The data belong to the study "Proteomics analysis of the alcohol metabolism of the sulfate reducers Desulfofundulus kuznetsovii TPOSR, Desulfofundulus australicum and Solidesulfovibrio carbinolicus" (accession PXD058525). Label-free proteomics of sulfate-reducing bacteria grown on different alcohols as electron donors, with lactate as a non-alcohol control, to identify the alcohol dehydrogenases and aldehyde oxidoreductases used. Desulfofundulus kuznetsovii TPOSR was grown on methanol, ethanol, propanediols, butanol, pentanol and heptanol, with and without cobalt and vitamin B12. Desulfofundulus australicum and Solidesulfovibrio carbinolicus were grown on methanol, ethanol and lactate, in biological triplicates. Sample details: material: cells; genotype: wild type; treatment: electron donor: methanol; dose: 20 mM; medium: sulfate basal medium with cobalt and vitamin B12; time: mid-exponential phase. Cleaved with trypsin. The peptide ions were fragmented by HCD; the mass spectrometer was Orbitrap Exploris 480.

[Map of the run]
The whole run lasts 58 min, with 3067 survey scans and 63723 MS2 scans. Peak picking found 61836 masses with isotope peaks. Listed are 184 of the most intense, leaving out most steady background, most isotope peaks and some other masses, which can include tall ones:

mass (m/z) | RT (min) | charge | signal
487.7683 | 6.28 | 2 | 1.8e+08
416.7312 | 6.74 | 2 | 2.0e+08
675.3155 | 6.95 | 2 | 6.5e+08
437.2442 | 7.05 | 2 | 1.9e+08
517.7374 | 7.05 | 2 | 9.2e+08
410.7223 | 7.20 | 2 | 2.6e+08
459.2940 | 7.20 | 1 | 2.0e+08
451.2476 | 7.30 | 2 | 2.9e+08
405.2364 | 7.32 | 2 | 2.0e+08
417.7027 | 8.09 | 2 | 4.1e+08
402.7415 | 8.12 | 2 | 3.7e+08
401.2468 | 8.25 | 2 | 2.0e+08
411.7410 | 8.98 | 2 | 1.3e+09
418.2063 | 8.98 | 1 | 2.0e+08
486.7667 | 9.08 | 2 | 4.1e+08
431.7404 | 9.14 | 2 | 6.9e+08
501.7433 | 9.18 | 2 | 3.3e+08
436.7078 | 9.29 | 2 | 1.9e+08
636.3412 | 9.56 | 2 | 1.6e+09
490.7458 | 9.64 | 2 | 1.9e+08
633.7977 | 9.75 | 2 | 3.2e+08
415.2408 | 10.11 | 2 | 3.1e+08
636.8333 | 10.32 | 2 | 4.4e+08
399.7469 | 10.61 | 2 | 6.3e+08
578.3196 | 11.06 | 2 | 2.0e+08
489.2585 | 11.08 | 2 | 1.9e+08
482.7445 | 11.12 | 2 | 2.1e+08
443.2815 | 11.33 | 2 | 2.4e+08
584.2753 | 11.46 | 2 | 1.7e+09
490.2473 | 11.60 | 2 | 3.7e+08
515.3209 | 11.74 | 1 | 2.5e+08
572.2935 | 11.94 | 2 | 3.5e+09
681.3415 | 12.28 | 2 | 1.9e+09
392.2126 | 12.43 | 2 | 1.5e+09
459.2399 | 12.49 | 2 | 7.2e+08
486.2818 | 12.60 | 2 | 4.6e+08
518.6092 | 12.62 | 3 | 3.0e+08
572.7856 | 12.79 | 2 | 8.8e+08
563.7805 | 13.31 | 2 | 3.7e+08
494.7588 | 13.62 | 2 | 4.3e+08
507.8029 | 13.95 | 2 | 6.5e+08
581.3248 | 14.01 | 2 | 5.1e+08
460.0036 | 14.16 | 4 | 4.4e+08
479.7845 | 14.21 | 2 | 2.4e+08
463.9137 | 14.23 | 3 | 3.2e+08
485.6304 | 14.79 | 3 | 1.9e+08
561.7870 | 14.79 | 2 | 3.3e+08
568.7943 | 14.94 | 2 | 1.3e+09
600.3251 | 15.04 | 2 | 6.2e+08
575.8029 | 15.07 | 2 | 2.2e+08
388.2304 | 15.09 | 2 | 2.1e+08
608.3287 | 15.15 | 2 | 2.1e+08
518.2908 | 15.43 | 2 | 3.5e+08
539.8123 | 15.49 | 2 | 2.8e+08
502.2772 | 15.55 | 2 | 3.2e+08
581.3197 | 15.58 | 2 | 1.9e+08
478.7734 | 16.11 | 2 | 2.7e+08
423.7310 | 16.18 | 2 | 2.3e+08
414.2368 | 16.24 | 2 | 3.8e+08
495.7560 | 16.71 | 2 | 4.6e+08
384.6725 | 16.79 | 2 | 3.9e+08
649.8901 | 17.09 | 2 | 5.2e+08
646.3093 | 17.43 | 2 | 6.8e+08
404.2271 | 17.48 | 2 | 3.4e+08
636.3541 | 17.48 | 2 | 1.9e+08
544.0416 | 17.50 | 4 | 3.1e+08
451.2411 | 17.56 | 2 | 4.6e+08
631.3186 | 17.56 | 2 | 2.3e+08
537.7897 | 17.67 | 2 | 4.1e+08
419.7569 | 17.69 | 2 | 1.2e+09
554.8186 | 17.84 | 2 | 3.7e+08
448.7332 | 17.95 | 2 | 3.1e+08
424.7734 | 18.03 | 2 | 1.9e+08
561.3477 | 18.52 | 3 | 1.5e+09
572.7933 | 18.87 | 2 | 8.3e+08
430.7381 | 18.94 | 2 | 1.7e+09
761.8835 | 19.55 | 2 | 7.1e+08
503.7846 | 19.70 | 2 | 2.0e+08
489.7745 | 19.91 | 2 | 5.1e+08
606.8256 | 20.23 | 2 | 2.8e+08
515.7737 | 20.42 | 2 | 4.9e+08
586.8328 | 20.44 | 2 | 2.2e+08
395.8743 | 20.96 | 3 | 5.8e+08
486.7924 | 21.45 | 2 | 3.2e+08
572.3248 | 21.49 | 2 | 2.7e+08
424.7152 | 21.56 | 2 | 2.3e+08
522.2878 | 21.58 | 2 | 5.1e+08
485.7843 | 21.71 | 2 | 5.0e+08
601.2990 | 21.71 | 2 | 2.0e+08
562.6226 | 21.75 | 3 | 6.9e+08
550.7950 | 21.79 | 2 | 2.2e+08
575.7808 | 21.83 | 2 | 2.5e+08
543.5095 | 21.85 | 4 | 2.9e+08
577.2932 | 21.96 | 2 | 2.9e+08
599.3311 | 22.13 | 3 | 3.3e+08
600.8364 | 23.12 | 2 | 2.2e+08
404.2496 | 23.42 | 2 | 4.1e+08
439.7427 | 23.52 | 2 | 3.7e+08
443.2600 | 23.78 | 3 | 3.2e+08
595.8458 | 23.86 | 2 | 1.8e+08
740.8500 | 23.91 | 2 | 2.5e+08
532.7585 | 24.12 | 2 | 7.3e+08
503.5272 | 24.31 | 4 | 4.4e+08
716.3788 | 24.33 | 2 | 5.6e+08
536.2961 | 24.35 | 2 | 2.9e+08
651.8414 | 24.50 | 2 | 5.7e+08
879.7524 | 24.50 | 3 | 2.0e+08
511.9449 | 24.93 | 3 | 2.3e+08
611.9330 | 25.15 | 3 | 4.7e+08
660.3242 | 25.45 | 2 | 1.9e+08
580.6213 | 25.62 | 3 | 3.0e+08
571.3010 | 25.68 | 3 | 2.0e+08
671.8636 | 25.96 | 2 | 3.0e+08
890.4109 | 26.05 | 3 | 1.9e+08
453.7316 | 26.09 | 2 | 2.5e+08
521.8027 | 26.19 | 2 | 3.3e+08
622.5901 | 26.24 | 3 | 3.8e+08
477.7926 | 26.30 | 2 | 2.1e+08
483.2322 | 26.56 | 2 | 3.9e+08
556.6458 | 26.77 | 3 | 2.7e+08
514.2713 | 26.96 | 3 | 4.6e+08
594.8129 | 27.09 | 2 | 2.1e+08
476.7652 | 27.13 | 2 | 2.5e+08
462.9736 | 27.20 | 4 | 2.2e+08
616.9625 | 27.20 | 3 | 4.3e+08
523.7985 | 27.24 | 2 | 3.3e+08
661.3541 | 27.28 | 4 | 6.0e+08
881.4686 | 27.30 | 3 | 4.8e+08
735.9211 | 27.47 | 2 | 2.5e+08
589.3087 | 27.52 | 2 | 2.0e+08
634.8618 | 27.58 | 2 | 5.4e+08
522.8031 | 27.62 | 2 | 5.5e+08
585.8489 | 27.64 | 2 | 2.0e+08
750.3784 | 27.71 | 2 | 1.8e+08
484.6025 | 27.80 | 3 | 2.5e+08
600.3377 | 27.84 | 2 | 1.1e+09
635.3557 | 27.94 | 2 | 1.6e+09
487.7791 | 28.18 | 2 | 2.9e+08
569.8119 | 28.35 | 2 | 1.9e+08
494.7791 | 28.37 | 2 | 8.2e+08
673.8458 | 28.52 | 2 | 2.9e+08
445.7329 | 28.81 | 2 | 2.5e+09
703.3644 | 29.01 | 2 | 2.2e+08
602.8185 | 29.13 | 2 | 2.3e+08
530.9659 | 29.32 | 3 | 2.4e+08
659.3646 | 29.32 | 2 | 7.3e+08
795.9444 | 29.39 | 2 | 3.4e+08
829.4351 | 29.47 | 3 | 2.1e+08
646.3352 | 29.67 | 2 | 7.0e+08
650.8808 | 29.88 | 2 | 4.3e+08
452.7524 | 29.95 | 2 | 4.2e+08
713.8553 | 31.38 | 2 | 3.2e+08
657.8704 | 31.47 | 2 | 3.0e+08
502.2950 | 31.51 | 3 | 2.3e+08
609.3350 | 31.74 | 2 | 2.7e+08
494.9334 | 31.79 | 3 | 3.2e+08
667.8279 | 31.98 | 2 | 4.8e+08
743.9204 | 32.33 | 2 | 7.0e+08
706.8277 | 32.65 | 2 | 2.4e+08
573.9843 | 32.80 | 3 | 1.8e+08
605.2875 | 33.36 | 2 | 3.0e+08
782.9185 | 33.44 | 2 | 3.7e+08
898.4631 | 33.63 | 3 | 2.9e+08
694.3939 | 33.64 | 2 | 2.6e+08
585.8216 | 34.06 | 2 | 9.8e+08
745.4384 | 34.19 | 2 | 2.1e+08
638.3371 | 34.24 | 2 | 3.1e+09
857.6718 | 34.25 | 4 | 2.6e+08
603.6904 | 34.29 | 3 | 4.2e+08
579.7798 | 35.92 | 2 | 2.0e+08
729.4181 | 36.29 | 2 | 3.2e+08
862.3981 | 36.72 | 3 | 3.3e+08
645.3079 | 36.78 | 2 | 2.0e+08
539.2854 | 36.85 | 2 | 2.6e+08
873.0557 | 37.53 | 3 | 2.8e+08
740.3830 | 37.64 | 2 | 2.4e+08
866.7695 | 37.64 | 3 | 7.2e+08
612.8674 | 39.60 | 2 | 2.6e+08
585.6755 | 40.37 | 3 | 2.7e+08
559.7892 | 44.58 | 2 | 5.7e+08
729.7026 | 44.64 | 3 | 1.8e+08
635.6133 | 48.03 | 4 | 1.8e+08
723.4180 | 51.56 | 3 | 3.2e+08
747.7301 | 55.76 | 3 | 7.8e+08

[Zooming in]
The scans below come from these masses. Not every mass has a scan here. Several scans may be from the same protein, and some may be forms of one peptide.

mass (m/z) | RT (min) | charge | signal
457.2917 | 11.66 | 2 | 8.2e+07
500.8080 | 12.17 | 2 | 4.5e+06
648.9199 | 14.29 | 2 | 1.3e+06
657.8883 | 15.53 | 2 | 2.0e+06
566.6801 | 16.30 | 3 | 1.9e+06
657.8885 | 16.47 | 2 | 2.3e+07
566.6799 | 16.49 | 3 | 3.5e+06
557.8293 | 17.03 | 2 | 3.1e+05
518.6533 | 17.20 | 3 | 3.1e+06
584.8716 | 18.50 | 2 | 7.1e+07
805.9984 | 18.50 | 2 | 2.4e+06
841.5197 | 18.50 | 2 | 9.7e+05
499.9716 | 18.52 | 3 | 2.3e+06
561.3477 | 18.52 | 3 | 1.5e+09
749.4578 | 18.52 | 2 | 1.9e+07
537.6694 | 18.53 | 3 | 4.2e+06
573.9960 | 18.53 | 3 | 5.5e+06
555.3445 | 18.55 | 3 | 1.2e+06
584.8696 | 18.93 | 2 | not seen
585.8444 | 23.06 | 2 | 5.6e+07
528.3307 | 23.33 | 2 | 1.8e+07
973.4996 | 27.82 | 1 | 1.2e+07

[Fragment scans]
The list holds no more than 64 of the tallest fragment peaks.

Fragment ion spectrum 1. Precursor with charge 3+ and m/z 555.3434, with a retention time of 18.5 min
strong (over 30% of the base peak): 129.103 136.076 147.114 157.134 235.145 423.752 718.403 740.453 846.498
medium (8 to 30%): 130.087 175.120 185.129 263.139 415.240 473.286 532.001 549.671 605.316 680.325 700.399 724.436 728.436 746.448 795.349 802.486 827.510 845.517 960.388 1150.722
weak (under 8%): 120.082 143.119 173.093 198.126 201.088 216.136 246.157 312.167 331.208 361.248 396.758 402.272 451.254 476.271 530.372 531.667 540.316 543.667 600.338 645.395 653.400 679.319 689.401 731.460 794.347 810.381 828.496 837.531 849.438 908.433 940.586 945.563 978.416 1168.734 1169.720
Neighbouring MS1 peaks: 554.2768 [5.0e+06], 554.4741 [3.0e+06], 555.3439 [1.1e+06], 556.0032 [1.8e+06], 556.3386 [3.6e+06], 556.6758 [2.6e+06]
Peptide: ALGGS(-h2o)KPLIVTDKGVVK - 35%; alternatively ALGGSKPLIVT(-h2o)DKGVVK - 15%
Protein: L-threonine dehydrogenase (C3Y92_00550, A0A4P6HFU0, Solidesulfovibrio carbinolicus), if the peptide is right
Fragment annotation (top candidate):
y1: 147.114
y4: 402.272
y5: 530.372
y6: 645.395
y7: 746.448
y8: 845.517
y11: 1168.734
y15 2+: 740.453
y16 3+: 531.667
b2: 185.129
y1-H2O: 129.103
y1-NH3: 130.087
y7-H2O: 728.436
y8-H2O: 827.510
y8-NH3: 828.496
y9-H2O: 940.586
y11-H2O: 1150.722
b8-NH3: 689.401
b9-NH3: 802.486
a2: 157.134
parent-NH3 3+: 549.671
GGS(-h2o)K internal: 312.167
y16 3+ M+1: 532.001

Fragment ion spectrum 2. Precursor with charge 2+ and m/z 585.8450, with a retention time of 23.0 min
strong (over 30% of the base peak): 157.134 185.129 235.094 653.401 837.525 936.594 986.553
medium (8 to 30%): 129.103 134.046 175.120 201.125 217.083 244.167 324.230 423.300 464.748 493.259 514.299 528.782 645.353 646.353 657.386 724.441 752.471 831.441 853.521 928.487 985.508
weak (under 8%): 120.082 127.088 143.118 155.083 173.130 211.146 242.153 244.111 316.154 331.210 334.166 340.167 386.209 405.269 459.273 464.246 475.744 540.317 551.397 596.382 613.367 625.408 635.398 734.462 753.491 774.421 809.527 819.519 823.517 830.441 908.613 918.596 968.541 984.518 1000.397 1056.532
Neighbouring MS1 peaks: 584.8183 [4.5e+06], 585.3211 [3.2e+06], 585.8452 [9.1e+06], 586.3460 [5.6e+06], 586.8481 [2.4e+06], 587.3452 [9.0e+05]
Peptide: ALGGSKPLIVTD - 99%
Protein: L-threonine dehydrogenase (C3Y92_00550, A0A4P6HFU0, Solidesulfovibrio carbinolicus)
Fragment annotation:
y1: 134.046
y2: 235.094
y3: 334.166
y6: 657.386
y10: 986.553
b2: 185.129
b3: 242.153
b5: 386.209
b6: 514.299
b8: 724.441
b9: 837.525
b10: 936.594
y2-H2O: 217.083
y3-H2O: 316.154
y10-H2O: 968.541
b9-H2O: 819.519
a2: 157.134
a9: 809.527
VT-CO internal: 173.130
VT internal: 201.125
PL internal: 211.146
PLI internal: 324.230
PLIV internal: 423.300

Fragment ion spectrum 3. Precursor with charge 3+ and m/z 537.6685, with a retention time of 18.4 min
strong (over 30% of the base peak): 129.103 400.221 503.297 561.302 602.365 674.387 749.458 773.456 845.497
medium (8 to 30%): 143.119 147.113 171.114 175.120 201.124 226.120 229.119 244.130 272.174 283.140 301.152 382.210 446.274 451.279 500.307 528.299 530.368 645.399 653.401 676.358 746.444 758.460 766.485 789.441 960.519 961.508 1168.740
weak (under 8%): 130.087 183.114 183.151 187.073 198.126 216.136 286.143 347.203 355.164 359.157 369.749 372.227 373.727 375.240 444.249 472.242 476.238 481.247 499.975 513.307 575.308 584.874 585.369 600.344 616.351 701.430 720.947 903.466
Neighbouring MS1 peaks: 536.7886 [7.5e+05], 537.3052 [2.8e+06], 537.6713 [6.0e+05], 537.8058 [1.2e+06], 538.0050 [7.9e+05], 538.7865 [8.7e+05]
Peptide: LGGSKPLIVTDKGVVK - 99%
Protein: L-threonine dehydrogenase (C3Y92_00550, A0A4P6HFU0, Solidesulfovibrio carbinolicus)
Fragment annotation:
y1: 147.113
y5: 530.368
y6: 645.399
y7: 746.444
y7 2+: 373.727
y11: 1168.740
y11 2+: 584.874
y14 2+: 720.947
y15 2+: 749.458
y15 3+: 499.975
b2: 171.114
b7: 653.401
b8: 766.485
y1-H2O: 129.103
y1-NH3: 130.087
b8-NH3 2+: 375.240
a2: 143.119
DKG internal: 301.152
DKGV internal: 400.221
VTDK internal: 444.249
y15 3+ M+1: 500.307

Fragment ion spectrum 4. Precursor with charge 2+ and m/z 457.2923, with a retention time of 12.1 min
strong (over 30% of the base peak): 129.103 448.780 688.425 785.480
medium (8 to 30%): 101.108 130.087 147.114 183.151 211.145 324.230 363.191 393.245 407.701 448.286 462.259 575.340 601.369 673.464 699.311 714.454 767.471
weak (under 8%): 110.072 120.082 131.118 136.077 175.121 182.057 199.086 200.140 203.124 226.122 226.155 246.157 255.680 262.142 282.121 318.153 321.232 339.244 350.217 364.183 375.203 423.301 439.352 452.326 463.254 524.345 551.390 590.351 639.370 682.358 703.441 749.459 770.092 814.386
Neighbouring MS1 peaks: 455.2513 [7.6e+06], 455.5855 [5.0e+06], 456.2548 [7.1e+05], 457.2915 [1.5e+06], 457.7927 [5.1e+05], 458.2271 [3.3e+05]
Peptide: KPLIVTDK - 99%
Protein: L-threonine dehydrogenase (C3Y92_00550, A0A4P6HFU0, Solidesulfovibrio carbinolicus)
Fragment annotation:
y1: 147.114
y2: 262.142
y3: 363.191
y4: 462.259
y5: 575.340
y6: 688.425
y7: 785.480
y7 2+: 393.245
b2: 226.155
b3: 339.244
b4: 452.326
b5: 551.390
b7: 767.471
y1-H2O: 129.103
y1-NH3: 130.087
b3-H2O: 321.232
b7-H2O: 749.459
a1: 101.108
parent-H2O 2+: 448.286
parent-NH3 2+: 448.780
PL-CO internal: 183.151
PL internal: 211.145
PLI internal: 324.230
PLIV internal: 423.301
PLIVT internal: 524.345
PLIVTD internal: 639.370

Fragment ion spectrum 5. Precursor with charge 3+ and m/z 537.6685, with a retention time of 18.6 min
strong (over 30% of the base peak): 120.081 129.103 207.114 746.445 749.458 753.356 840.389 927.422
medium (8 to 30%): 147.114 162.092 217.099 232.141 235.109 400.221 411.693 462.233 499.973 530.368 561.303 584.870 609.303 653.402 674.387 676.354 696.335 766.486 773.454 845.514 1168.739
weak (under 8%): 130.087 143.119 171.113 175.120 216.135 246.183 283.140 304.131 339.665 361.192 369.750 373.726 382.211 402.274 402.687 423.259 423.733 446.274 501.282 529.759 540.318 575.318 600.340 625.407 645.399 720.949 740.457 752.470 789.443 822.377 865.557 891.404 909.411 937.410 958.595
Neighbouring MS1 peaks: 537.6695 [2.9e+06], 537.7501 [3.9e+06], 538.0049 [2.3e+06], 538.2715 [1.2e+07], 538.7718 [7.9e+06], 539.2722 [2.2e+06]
The same precursor as scan 3 and at about the same time. Recurring here: scan 3's y6, y7, y7 2+, y11, y11 2+, y14 2+, y15 2+ and y15 3+.
Peptide: LGGSKPLIVTDKGVVK - 99%
Protein: L-threonine dehydrogenase (C3Y92_00550, A0A4P6HFU0, Solidesulfovibrio carbinolicus)
Fragment annotation:
y1: 147.114
y2: 246.183
y4: 402.274
y5: 530.368
y6: 645.399
y7: 746.445
y7 2+: 373.726
y8: 845.514
y8 2+: 423.259
y9: 958.595
y11: 1168.739
y11 2+: 584.870
y14 2+: 720.949
y15 2+: 749.458
y15 3+: 499.973
b2: 171.113
b6: 540.318
b7: 653.402
b8: 766.486
b9: 865.557
y1-H2O: 129.103
y1-NH3: 130.087
y15-H2O 2+: 740.457
a2: 143.119
a7: 625.407
DKGV internal: 400.221

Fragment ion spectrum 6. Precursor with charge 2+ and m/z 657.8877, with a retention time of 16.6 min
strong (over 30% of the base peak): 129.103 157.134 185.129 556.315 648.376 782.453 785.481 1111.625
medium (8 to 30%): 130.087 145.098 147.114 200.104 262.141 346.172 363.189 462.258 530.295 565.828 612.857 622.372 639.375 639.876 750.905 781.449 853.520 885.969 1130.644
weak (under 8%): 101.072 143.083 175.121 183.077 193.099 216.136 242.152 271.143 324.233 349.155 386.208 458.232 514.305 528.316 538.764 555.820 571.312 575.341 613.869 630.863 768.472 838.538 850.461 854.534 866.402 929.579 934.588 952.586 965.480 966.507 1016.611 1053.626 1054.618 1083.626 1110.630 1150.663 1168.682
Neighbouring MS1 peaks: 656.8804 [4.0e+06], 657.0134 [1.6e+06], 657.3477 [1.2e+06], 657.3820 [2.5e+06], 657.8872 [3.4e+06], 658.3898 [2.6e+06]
Peptide: ALGGSKP(ox)LIVTDK - 40%
Protein: L-threonine dehydrogenase (C3Y92_00550, A0A4P6HFU0, Solidesulfovibrio carbinolicus), if the peptide is right
Fragment annotation:
y1: 147.114
y2: 262.141
y3: 363.189
y4: 462.258
y5: 575.341
y8: 929.579
y9: 1016.611
y11: 1130.644
y11 2+: 565.828
y12 2+: 622.372
b2: 185.129
b3: 242.152
b5: 386.208
b6: 514.305
b9: 853.520
b10: 952.586
b11: 1053.626
b12: 1168.682
y1-H2O: 129.103
y1-NH3: 130.087
y10-H2O 2+: 528.316
b10-H2O: 934.588
b12-H2O: 1150.663
a2: 157.134

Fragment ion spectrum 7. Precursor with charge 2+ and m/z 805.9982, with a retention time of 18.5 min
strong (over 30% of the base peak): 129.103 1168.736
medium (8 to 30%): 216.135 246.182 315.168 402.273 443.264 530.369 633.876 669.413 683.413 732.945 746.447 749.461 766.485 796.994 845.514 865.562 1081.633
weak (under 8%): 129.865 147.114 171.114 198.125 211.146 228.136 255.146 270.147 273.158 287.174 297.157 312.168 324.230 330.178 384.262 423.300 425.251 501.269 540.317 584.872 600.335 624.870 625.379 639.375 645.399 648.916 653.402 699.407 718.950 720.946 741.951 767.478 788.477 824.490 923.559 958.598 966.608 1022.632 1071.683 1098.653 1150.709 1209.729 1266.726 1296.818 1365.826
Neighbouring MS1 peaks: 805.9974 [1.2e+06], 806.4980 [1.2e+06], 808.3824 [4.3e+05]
Same neutral mass as scan 3, at another charge and at about the same time. Recurring here: scan 3's y1, y5, y6, y7, y11, y11 2+, y14 2+ and y15 2+.
Peptide: LGGSKPLIVTDKGVVK - 99%
Protein: L-threonine dehydrogenase (C3Y92_00550, A0A4P6HFU0, Solidesulfovibrio carbinolicus)
Fragment annotation:
y1: 147.114
y2: 246.182
y4: 402.273
y5: 530.369
y6: 645.399
y7: 746.447
y8: 845.514
y9: 958.598
y10: 1071.683
y11: 1168.736
y11 2+: 584.872
y12 2+: 648.916
y14 2+: 720.946
y15 2+: 749.461
b2: 171.114
b3: 228.136
b4: 315.168
b5: 443.264
b6: 540.317
b7: 653.402
b8: 766.485
b9: 865.562
b10: 966.608
b11: 1081.633
b12: 1209.729
b13 2+: 633.876
b14: 1365.826
b14 2+: 683.413
b15 2+: 732.945
y1-H2O: 129.103
y4-H2O: 384.262
b4-H2O: 297.157
b5-H2O: 425.251
b13-H2O 2+: 624.870
a4: 287.174
parent-H2O 2+: 796.994
SK-H2O internal: 198.125
PL internal: 211.146
SK internal: 216.135
GSK-H2O internal: 255.146
GSK internal: 273.158
PLI internal: 324.230
GGSK internal: 330.178
PLIV internal: 423.300
PLIVTD internal: 639.375

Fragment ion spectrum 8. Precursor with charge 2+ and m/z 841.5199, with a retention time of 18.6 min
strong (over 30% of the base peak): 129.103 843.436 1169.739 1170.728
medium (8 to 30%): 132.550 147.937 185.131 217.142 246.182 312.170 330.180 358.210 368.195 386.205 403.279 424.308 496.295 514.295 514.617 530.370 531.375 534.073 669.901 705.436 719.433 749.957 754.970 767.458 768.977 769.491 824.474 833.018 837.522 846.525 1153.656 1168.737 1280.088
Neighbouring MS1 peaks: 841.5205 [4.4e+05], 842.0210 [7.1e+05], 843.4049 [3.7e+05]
Compared with scan 3, the neutral mass is about 71.04 Da heavier. Recurring here: scan 3's y5 and y11. Moved by the same mass: scan 3's b8 to 837.522 (b9 here).
Peptide: ALGGSKPLIVTDKGVVK - 90%
Protein: L-threonine dehydrogenase (C3Y92_00550, A0A4P6HFU0, Solidesulfovibrio carbinolicus)
Fragment annotation:
y2: 246.182
y5: 530.370
y11: 1168.737
b2: 185.131
b5: 386.205
b6: 514.295
b9: 837.522
y1-H2O: 129.103
b5-H2O: 368.195
b6-H2O: 496.295
a5: 358.210

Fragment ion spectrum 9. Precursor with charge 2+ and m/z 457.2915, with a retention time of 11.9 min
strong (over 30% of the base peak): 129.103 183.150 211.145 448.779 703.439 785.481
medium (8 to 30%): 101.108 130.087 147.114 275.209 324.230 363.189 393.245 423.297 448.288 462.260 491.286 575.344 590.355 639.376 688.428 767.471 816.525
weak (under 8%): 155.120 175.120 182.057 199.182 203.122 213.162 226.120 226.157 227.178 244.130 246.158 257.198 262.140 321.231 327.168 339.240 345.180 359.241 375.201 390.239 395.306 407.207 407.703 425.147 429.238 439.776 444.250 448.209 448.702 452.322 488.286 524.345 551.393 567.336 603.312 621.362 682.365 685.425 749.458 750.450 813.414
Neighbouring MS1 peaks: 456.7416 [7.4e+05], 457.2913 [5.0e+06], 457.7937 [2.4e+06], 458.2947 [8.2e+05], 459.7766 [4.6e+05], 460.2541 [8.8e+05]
Same precursor as scan 4 and at about the same time. Shared peaks include scan 4's y1, y2, y3, y4, y5, y6, y7 and y7 2+.
Peptide: KPLIVTDK - 99%
Protein: L-threonine dehydrogenase (C3Y92_00550, A0A4P6HFU0, Solidesulfovibrio carbinolicus)
Fragment annotation:
y1: 147.114
y2: 262.140
y3: 363.189
y4: 462.260
y5: 575.344
y6: 688.428
y7: 785.481
y7 2+: 393.245
b2: 226.157
b3: 339.240
b4: 452.322
b5: 551.393
b7: 767.471
y1-H2O: 129.103
y1-NH3: 130.087
y2-H2O: 244.130
y3-H2O: 345.180
y4-H2O: 444.250
b3-H2O: 321.231
b7-H2O: 749.458
b7-NH3: 750.450
a1: 101.108
parent-H2O 2+: 448.288
parent-NH3 2+: 448.779
PL-CO internal: 183.150
LI-CO internal: 199.182
PL internal: 211.145
IV internal: 213.162
LI internal: 227.178
PLI internal: 324.230
PLIV internal: 423.297
IVTD internal: 429.238
PLIVT internal: 524.345
PLIVTD internal: 639.376

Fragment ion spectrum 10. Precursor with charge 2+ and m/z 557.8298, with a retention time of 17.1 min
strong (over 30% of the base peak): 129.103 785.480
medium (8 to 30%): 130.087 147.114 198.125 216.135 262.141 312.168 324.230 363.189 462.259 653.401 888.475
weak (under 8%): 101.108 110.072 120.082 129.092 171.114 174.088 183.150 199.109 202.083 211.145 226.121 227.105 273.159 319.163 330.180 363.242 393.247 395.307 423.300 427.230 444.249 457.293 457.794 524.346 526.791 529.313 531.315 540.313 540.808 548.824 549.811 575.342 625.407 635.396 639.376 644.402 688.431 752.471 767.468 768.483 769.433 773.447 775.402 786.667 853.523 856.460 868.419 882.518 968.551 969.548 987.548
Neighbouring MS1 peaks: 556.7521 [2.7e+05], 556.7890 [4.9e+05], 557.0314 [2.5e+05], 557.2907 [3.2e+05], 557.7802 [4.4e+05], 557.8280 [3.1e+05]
Compared with scan 4, this peptide measures about 201.07 Da heavier. Recurring here: scan 4's y1, y2, y3, y4, y5, y6, y7 and y7 2+. Shifted by that mass: that scan's b2 to 427.230 (b5 here), b3 to 540.313 (b6 here), b4 to 653.401 (b7 here), b5 to 752.471 (b8 here), b7 to 968.551 (b10 here).
Peptide: GGSKPLIVTDK - 99%
Protein: L-threonine dehydrogenase (C3Y92_00550, A0A4P6HFU0, Solidesulfovibrio carbinolicus)
Fragment annotation:
y1: 147.114
y2: 262.141
y3: 363.189
y4: 462.259
y5: 575.342
y6: 688.431
y7: 785.480
y7 2+: 393.247
y8 2+: 457.293
y10 2+: 529.313
b3: 202.083
b4: 330.180
b5: 427.230
b6: 540.313
b7: 653.401
b8: 752.471
b9: 853.523
b10: 968.551
y1-H2O: 129.103
y1-NH3: 130.087
y4-H2O: 444.249
y7-H2O: 767.468
b4-H2O: 312.168
b7-H2O: 635.396
a3: 174.088
a7: 625.407
parent-H2O 2+: 548.824
PL-CO internal: 183.150
SK-H2O internal: 198.125
PL internal: 211.145
SK internal: 216.135
GSK internal: 273.159
PLI internal: 324.230
PLIV internal: 423.300
PLIVT internal: 524.346
PLIVTD internal: 639.376
imm K: 101.108

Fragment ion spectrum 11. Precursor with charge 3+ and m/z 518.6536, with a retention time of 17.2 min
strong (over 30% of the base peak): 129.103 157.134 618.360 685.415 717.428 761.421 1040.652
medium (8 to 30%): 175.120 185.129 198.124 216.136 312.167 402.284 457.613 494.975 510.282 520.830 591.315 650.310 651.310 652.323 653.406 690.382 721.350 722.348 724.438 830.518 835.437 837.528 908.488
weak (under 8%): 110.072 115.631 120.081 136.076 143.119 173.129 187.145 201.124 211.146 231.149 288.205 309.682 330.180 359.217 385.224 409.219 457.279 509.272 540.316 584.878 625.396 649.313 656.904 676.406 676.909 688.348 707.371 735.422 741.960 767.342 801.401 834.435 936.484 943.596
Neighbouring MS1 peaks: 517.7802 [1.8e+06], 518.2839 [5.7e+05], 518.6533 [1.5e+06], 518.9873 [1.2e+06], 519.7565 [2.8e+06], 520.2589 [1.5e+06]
Compared with scan 8, this peptide measures about 128.09 Da lighter. The peaks in common include scan 8's b2 and b9. Moved by the same mass: that scan's y11 to 1040.652 (y10 here).
Peptide: ALGGSKPLIVTDKGVV - 99%
Protein: L-threonine dehydrogenase (C3Y92_00550, A0A4P6HFU0, Solidesulfovibrio carbinolicus)
Fragment annotation:
y6: 618.360
y6 2+: 309.682
y7: 717.428
y7 2+: 359.217
y8: 830.518
y9: 943.596
y10: 1040.652
y10 2+: 520.830
y11 2+: 584.878
y13 2+: 656.904
y14 2+: 685.415
y14 3+: 457.279
y15 2+: 741.960
y15 3+: 494.975
b2: 185.129
b8: 724.438
b9: 837.528
y14-H2O 2+: 676.406
y14-NH3 2+: 676.909
a2: 157.134
PL internal: 211.146
SK internal: 216.136
GGSK internal: 330.180
y14 3+ M+1: 457.613

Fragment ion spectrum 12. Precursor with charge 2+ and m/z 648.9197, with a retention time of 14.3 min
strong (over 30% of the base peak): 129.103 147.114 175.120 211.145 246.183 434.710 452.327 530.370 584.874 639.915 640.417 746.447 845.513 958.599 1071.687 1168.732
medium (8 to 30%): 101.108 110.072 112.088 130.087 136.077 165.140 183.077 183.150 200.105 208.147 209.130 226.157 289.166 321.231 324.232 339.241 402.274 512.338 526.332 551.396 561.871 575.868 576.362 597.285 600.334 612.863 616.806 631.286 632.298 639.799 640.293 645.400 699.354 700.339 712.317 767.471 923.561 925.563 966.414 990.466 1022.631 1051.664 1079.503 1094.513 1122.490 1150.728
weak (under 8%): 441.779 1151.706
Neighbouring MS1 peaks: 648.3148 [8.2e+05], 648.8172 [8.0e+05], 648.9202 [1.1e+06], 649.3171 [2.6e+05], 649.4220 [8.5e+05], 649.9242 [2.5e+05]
Against scan 7, this peptide measures about 314.16 Da lighter. The peaks in common include scan 7's y5, y6, y7, y8, y9, y10, y11 and y11 2+. Shifted by that mass: that scan's b6 to 226.157 (b2 here), b7 to 339.241 (b3 here), b8 to 452.327 (b4 here), b9 to 551.396 (b5 here), b11 to 767.471 (b7 here).
Peptide: KPLIVTDKGVVK - 99%
Protein: L-threonine dehydrogenase (C3Y92_00550, A0A4P6HFU0, Solidesulfovibrio carbinolicus)
Fragment annotation:
y1: 147.114
y2: 246.183
y4: 402.274
y5: 530.370
y6: 645.400
y7: 746.447
y8: 845.513
y9: 958.599
y10: 1071.687
y11: 1168.732
y11 2+: 584.874
b2: 226.157
b3: 339.241
b4: 452.327
b5: 551.396
b7: 767.471
b10: 1051.664
b10 2+: 526.332
b11: 1150.728
b11 2+: 575.868
y1-H2O: 129.103
y1-NH3: 130.087
y11-NH3: 1151.706
y11-NH3 2+: 576.362
b2-H2O: 208.147
b2-NH3: 209.130
b3-H2O: 321.231
a1: 101.108
parent-H2O 2+: 639.915
PL-CO internal: 183.150
PL internal: 211.145
PLI internal: 324.232
parent-H2O 2+ M+1: 640.417

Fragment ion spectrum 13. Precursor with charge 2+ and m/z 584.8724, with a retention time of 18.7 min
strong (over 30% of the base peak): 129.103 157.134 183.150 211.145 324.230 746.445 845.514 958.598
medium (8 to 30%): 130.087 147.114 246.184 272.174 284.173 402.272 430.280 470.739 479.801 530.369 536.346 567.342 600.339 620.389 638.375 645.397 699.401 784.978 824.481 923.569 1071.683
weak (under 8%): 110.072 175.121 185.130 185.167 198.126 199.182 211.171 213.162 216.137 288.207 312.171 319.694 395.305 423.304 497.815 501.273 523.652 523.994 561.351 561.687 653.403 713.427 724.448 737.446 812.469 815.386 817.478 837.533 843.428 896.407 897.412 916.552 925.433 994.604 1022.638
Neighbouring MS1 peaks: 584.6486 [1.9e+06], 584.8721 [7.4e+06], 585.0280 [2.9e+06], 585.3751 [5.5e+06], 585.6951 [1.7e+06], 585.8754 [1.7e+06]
Relative to scan 12, this peptide measures about 128.09 Da lighter. Shared peaks include scan 12's y2, y4, y5, y6, y7, y8, y9 and y10. Shifted by that mass: scan 12's b3 to 211.145 (b2 here), b4 to 324.230 (b3 here), b5 to 423.304 (b4 here), b10 to 923.569 (b9 here), b11 to 1022.638 (b10 here).
Peptide: PLIVTDKGVVK - 99%
Protein: L-threonine dehydrogenase (C3Y92_00550, A0A4P6HFU0, Solidesulfovibrio carbinolicus)
Fragment annotation:
y1: 147.114
y2: 246.184
y4: 402.272
y5: 530.369
y6: 645.397
y7: 746.445
y8: 845.514
y9: 958.598
y9 2+: 479.801
y10: 1071.683
y10 2+: 536.346
b2: 211.145
b3: 324.230
b4: 423.304
b9: 923.569
b10: 1022.638
y1-H2O: 129.103
y1-NH3: 130.087
a2: 183.150
a4: 395.305
IV-CO internal: 185.167
IV internal: 213.162

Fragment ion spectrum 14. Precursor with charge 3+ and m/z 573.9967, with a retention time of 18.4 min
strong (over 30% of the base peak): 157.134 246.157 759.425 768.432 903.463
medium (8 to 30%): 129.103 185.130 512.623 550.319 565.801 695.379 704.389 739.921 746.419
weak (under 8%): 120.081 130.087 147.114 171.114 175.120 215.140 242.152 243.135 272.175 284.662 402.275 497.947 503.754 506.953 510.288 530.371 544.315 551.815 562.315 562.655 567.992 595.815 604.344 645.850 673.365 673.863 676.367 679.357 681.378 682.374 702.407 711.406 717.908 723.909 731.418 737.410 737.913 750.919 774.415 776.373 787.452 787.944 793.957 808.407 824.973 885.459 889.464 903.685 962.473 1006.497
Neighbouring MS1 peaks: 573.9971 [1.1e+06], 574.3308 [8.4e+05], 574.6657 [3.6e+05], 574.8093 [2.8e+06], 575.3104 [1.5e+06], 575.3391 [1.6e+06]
Compared with scan 5, this peptide measures about 108.98 Da heavier. The two peak together, so the shorter may have broken off the longer in the ion source. Shared peaks include that scan's y1, y4 and y5.
Peptide: ALGGSKPLIVTDKGVVK with a calcium ion in place of two protons (+37.947 Da) (unlocalised) - 90%
Protein: L-threonine dehydrogenase (C3Y92_00550, A0A4P6HFU0, Solidesulfovibrio carbinolicus)
Fragment annotation:
y1: 147.114
y4: 402.275
y5: 530.371
y13 2+: 711.406
y14 2+: 739.921
y15 2+: 768.432
y15 3+: 512.623
y16 2+: 824.973
y16 3+: 550.319
b2: 185.130
b3: 242.152
b12 2+: 595.815
b15 2+: 737.913
y1-H2O: 129.103
y1-NH3: 130.087
y13-H2O 2+: 702.407
y15-H2O 2+: 759.425
a2: 157.134
parent-H2O 3+: 567.992
LG internal: 171.114

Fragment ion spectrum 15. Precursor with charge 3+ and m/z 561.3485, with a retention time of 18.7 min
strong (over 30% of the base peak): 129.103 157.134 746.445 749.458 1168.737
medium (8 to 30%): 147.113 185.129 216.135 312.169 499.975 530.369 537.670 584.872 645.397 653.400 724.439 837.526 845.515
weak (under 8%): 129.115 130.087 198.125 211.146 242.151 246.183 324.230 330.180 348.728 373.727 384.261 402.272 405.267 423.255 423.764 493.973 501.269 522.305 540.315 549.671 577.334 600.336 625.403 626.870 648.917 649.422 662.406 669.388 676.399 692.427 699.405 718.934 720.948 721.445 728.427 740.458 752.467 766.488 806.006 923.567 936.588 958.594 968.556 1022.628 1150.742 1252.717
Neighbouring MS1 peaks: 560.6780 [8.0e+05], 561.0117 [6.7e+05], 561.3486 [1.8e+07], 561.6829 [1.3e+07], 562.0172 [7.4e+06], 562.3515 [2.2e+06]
Same neutral mass as scan 8, at another charge and at about the same time. The peaks in common include that scan's b2, b9, y2, y5 and y11.
Peptide: ALGGSKPLIVTDKGVVK - 99%
Protein: L-threonine dehydrogenase (C3Y92_00550, A0A4P6HFU0, Solidesulfovibrio carbinolicus)
Fragment annotation:
y1: 147.113
y2: 246.183
y4: 402.272
y5: 530.369
y6: 645.397
y7: 746.445
y7 2+: 373.727
y8: 845.515
y8 2+: 423.255
y9: 958.594
y11: 1168.737
y11 2+: 584.872
y12 2+: 648.917
y13 2+: 692.427
y14 2+: 720.948
y15 2+: 749.458
y15 3+: 499.975
y16 2+: 806.006
y16 3+: 537.670
b2: 185.129
b3: 242.151
b8: 724.439
b9: 837.526
b10: 936.588
b14 2+: 669.388
b15 2+: 718.934
y1-H2O: 129.103
y1-NH3: 130.087
y4-H2O: 384.261
y7-H2O: 728.427
y15-H2O 2+: 740.458
a2: 157.134
SK-H2O internal: 198.125
PL internal: 211.146
SK internal: 216.135
PLI internal: 324.230
GGSK internal: 330.180
y12 2+ M+1: 649.422
y14 2+ M+1: 721.445

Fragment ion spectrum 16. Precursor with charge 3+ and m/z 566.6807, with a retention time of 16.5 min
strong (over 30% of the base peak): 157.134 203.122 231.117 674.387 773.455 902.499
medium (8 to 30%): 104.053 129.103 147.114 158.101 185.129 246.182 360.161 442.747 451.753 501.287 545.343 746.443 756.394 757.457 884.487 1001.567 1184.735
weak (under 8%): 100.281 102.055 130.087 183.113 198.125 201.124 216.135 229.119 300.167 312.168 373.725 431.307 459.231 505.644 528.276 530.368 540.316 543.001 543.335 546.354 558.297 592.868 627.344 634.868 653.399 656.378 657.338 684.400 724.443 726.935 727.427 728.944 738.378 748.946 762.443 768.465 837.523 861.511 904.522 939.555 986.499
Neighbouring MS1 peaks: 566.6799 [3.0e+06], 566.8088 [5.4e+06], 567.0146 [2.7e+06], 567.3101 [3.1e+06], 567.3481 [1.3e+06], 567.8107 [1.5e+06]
Peptide: no confident match

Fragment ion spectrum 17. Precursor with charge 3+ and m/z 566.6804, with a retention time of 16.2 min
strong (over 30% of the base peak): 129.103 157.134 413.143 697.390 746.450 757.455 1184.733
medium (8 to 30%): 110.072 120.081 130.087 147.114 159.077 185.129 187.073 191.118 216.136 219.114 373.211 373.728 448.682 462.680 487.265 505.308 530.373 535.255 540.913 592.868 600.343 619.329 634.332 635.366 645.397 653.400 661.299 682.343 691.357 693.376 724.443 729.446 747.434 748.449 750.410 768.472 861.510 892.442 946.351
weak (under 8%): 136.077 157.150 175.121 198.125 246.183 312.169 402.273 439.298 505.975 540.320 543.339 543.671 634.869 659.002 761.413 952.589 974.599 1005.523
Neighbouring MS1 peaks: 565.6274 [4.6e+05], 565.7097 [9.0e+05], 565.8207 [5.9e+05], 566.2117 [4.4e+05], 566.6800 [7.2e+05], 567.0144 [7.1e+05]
Peptide: none found

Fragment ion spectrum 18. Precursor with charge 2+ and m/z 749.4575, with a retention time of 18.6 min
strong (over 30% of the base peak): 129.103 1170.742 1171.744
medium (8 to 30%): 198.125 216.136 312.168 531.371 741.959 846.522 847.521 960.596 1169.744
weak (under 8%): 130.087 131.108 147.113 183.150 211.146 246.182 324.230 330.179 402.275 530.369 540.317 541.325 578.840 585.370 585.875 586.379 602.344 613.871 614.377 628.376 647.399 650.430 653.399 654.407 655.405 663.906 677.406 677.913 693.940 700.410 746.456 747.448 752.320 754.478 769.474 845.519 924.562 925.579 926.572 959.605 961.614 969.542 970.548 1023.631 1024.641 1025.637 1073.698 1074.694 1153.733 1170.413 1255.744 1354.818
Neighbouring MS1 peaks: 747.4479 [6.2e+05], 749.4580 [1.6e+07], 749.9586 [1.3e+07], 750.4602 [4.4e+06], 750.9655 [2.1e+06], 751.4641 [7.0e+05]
Relative to scan 7, this peptide measures about 113.08 Da lighter. The two peak together, so the shorter may have broken off the longer in the ion source. The peaks in common include scan 7's y1, y2, y4, y5, y7 and y8. Moved by the same mass: scan 7's b5 to 330.179 (b4 here), b7 to 540.317 (b6 here), b8 to 653.399 (b7 here).
Peptide: GGSKPLIVTDKGVVK - 90%
Protein: L-threonine dehydrogenase (C3Y92_00550, A0A4P6HFU0, Solidesulfovibrio carbinolicus)
Fragment annotation:
y1: 147.113
y2: 246.182
y4: 402.275
y5: 530.369
y7: 746.456
y8: 845.519
b4: 330.179
b6: 540.317
b7: 653.399
y1-H2O: 129.103
y1-NH3: 130.087
y6-NH3: 628.376
b4-H2O: 312.168

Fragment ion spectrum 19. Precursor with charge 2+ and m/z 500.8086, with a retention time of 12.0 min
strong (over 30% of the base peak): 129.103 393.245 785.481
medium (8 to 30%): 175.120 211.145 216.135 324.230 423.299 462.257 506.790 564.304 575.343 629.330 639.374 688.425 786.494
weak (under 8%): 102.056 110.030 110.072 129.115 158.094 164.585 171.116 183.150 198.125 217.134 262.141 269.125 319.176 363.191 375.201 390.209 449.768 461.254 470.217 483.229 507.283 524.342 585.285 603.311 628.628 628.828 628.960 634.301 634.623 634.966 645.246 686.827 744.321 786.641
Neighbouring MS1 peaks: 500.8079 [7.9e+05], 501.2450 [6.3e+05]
Relative to scan 4, this peptide measures about 87.03 Da heavier. Recurring here: scan 4's y2, y3, y4, y5, y6, y7 and y7 2+.
Peptide: SKPLIVTDK - 99%
Protein: L-threonine dehydrogenase (C3Y92_00550, A0A4P6HFU0, Solidesulfovibrio carbinolicus)
Fragment annotation:
y2: 262.141
y3: 363.191
y4: 462.257
y5: 575.343
y6: 688.425
y7: 785.481
y7 2+: 393.245
b2: 216.135
y1-H2O: 129.103
b2-H2O: 198.125
PLI internal: 324.230
PLIV internal: 423.299
PLIVTD internal: 639.374

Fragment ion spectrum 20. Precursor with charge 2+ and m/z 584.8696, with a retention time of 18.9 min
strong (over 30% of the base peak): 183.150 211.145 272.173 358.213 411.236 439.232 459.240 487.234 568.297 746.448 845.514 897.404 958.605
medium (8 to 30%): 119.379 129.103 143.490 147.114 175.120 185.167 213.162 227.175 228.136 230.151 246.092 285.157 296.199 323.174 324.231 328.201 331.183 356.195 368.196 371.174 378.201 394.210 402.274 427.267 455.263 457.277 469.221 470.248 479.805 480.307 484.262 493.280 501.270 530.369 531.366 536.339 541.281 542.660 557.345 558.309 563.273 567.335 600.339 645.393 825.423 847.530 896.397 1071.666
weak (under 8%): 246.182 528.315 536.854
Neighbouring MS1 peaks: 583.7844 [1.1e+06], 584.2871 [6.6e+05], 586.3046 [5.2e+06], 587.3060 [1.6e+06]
The same precursor as scan 13 and at about the same time. Shared peaks include scan 13's y4, y5, y6, y7, y8, y9, y9 2+ and y10 2+.
Peptide: PLIVTDKGVVK - 99%
Protein: L-threonine dehydrogenase (C3Y92_00550, A0A4P6HFU0, Solidesulfovibrio carbinolicus)
Fragment annotation:
y1: 147.114
y2: 246.182
y4: 402.274
y5: 530.369
y6: 645.393
y7: 746.448
y8: 845.514
y9: 958.605
y9 2+: 479.805
y10 2+: 536.339
b2: 211.145
b3: 324.231
y1-H2O: 129.103
a2: 183.150

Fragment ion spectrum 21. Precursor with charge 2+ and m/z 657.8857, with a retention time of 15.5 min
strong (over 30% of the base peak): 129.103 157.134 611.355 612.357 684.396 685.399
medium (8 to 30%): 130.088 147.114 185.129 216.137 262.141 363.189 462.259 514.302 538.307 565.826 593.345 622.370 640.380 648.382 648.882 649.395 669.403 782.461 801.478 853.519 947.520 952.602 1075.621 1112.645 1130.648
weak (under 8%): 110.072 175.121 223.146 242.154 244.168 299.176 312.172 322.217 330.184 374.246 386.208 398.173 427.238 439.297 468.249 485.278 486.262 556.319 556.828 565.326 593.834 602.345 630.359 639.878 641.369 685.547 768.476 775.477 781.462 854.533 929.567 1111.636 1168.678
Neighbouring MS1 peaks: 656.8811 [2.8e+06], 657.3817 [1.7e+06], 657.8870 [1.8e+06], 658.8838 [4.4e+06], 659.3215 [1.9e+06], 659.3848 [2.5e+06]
Compared with scan 2, the neutral mass is about 144.08 Da heavier. Shared peaks include that scan's b2, b3, b5 and b6. Moved by the same mass: scan 2's y6 to 801.478 (y7 here), y10 to 1130.648 (y11 here).
Peptide: ALGGSKP(ox)LIVTDK - 70%
Protein: L-threonine dehydrogenase (C3Y92_00550, A0A4P6HFU0, Solidesulfovibrio carbinolicus), if the peptide is right
Fragment annotation:
y1: 147.114
y2: 262.141
y3: 363.189
y4: 462.259
y7: 801.478
y8: 929.567
y11: 1130.648
y11 2+: 565.826
y12 2+: 622.370
b2: 185.129
b3: 242.154
b4: 299.176
b5: 386.208
b6: 514.302
b9: 853.519
y1-H2O: 129.103
y1-NH3: 130.088
y11-H2O: 1112.645
y11-H2O 2+: 556.828
a2: 157.134
parent-H2O 2+: 648.882
P(ox)LIV internal: 439.297

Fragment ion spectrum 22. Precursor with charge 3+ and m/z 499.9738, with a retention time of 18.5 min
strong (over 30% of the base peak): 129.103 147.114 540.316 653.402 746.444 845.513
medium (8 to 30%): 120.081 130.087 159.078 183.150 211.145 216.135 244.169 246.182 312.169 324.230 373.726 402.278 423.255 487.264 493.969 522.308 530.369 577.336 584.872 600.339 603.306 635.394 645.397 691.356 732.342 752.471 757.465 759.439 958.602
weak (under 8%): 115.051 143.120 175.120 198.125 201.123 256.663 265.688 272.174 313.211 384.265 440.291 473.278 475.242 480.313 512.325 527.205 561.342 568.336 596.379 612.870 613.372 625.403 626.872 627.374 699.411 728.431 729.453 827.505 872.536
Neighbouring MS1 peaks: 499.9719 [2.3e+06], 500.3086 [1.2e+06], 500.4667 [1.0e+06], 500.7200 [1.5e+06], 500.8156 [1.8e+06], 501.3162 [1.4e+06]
The same neutral mass as scan 18, in a different charge state and at about the same time. Shared peaks include scan 18's b6, b7, y1, y2, y4, y5, y7 and y8.
Peptide: GGSKPLIVTDKGVVK - 99%
Protein: L-threonine dehydrogenase (C3Y92_00550, A0A4P6HFU0, Solidesulfovibrio carbinolicus)
Fragment annotation:
y1: 147.114
y2: 246.182
y4: 402.278
y5: 530.369
y5 2+: 265.688
y6: 645.397
y7: 746.444
y7 2+: 373.726
y8: 845.513
y9: 958.602
y11 2+: 584.872
b2: 115.051
b6: 540.316
b7: 653.402
b8: 752.471
b12 2+: 577.336
b13 2+: 626.872
y1-H2O: 129.103
y1-NH3: 130.087
y4-H2O: 384.265
y7-H2O: 728.431
y8-H2O: 827.505
b4-H2O: 312.169
b6-H2O: 522.308
b7-H2O: 635.394
a6: 512.325
a7: 625.403
parent-H2O 3+: 493.969
PL-CO internal: 183.150
SK-H2O internal: 198.125
VT internal: 201.123
PL internal: 211.145
SK internal: 216.135
PLI internal: 324.230
b13 2+ M+1: 627.374

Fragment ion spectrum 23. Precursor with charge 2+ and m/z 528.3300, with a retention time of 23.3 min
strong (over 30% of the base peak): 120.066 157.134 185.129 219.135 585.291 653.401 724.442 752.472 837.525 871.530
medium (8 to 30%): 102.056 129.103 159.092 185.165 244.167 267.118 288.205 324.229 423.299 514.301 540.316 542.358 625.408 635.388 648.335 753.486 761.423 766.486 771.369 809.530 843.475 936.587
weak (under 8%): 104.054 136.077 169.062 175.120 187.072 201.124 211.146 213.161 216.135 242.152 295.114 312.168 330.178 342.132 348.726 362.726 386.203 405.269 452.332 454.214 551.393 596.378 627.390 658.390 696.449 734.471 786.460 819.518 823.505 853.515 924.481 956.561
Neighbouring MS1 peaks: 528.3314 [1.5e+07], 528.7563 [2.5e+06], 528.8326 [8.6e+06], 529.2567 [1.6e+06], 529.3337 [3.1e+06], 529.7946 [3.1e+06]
Compared with scan 2, this peptide measures about 115.03 Da lighter. Recurring here: scan 2's b2, b3, b5, b6, b8, b9 and b10. Moved by the same mass: scan 2's y2 to 120.066 (y1 here), y3 to 219.135 (y2 here), y6 to 542.358 (y5 here), y10 to 871.530 (y9 here).
Peptide: ALGGSKPLIVT - 99%
Protein: L-threonine dehydrogenase (C3Y92_00550, A0A4P6HFU0, Solidesulfovibrio carbinolicus)
Fragment annotation:
y1: 120.066
y2: 219.135
y5: 542.358
y9: 871.530
b2: 185.129
b3: 242.152
b5: 386.203
b6: 514.301
b8: 724.442
b8 2+: 362.726
b9: 837.525
b10: 936.587
y1-H2O: 102.056
y2-H2O: 201.124
y9-H2O: 853.515
b9-H2O: 819.518
a2: 157.134
a8: 696.449
a9: 809.530
IV-CO internal: 185.165
PL internal: 211.146
IV internal: 213.161
SK internal: 216.135
PLI internal: 324.229
GGSK internal: 330.178
PLIV internal: 423.299

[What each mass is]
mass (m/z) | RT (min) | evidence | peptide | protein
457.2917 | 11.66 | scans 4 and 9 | KPLIVTDK | L-threonine dehydrogenase (A0A4P6HFU0)
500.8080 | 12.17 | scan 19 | SKPLIVTDK | L-threonine dehydrogenase (A0A4P6HFU0)
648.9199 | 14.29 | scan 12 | KPLIVTDKGVVK | L-threonine dehydrogenase (A0A4P6HFU0)
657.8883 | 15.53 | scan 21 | ALGGSKP(ox)LIVTDK (uncertain) | L-threonine dehydrogenase (A0A4P6HFU0), if the peptide is right
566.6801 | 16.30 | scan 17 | unknown | -
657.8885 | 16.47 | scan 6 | ALGGSKP(ox)LIVTDK (only a guess) | L-threonine dehydrogenase (A0A4P6HFU0), if the peptide is right
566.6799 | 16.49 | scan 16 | unknown | -
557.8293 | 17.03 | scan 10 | GGSKPLIVTDK | L-threonine dehydrogenase (A0A4P6HFU0)
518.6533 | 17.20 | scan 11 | ALGGSKPLIVTDKGVV | L-threonine dehydrogenase (A0A4P6HFU0)
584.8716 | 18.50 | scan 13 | PLIVTDKGVVK | L-threonine dehydrogenase (A0A4P6HFU0)
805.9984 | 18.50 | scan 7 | LGGSKPLIVTDKGVVK | L-threonine dehydrogenase (A0A4P6HFU0)
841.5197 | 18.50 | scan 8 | ALGGSKPLIVTDKGVVK | L-threonine dehydrogenase (A0A4P6HFU0)
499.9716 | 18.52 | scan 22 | GGSKPLIVTDKGVVK | L-threonine dehydrogenase (A0A4P6HFU0)
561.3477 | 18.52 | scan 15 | ALGGSKPLIVTDKGVVK | L-threonine dehydrogenase (A0A4P6HFU0)
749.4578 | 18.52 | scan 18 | GGSKPLIVTDKGVVK | L-threonine dehydrogenase (A0A4P6HFU0)
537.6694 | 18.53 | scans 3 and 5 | LGGSKPLIVTDKGVVK | L-threonine dehydrogenase (A0A4P6HFU0)
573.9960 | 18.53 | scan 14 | ALGGSKPLIVTDKGVVK, carrying a calcium ion in place of two protons (+37.947 Da) at an undetermined site | L-threonine dehydrogenase (A0A4P6HFU0)
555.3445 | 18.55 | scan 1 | ALGGS(-h2o)KPLIVTDKGVVK (only a guess) | L-threonine dehydrogenase (A0A4P6HFU0), if the peptide is right
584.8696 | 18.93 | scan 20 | PLIVTDKGVVK | L-threonine dehydrogenase (A0A4P6HFU0)
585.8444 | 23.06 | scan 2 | ALGGSKPLIVTD | L-threonine dehydrogenase (A0A4P6HFU0)
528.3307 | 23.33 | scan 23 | ALGGSKPLIVT | L-threonine dehydrogenase (A0A4P6HFU0)
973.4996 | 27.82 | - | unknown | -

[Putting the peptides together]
- Scans 2, 3, 4, 5, 7, 8, 9, 10, 11, 12, 13, 14, 15, 18, 19, 20, 22 and 23: 11 peptides of L-threonine dehydrogenase (C3Y92_00550, A0A4P6HFU0, Solidesulfovibrio carbinolicus). These scans cover residues 32-48 of its 393 residues. Scans 1, 6 and 21 may belong here too.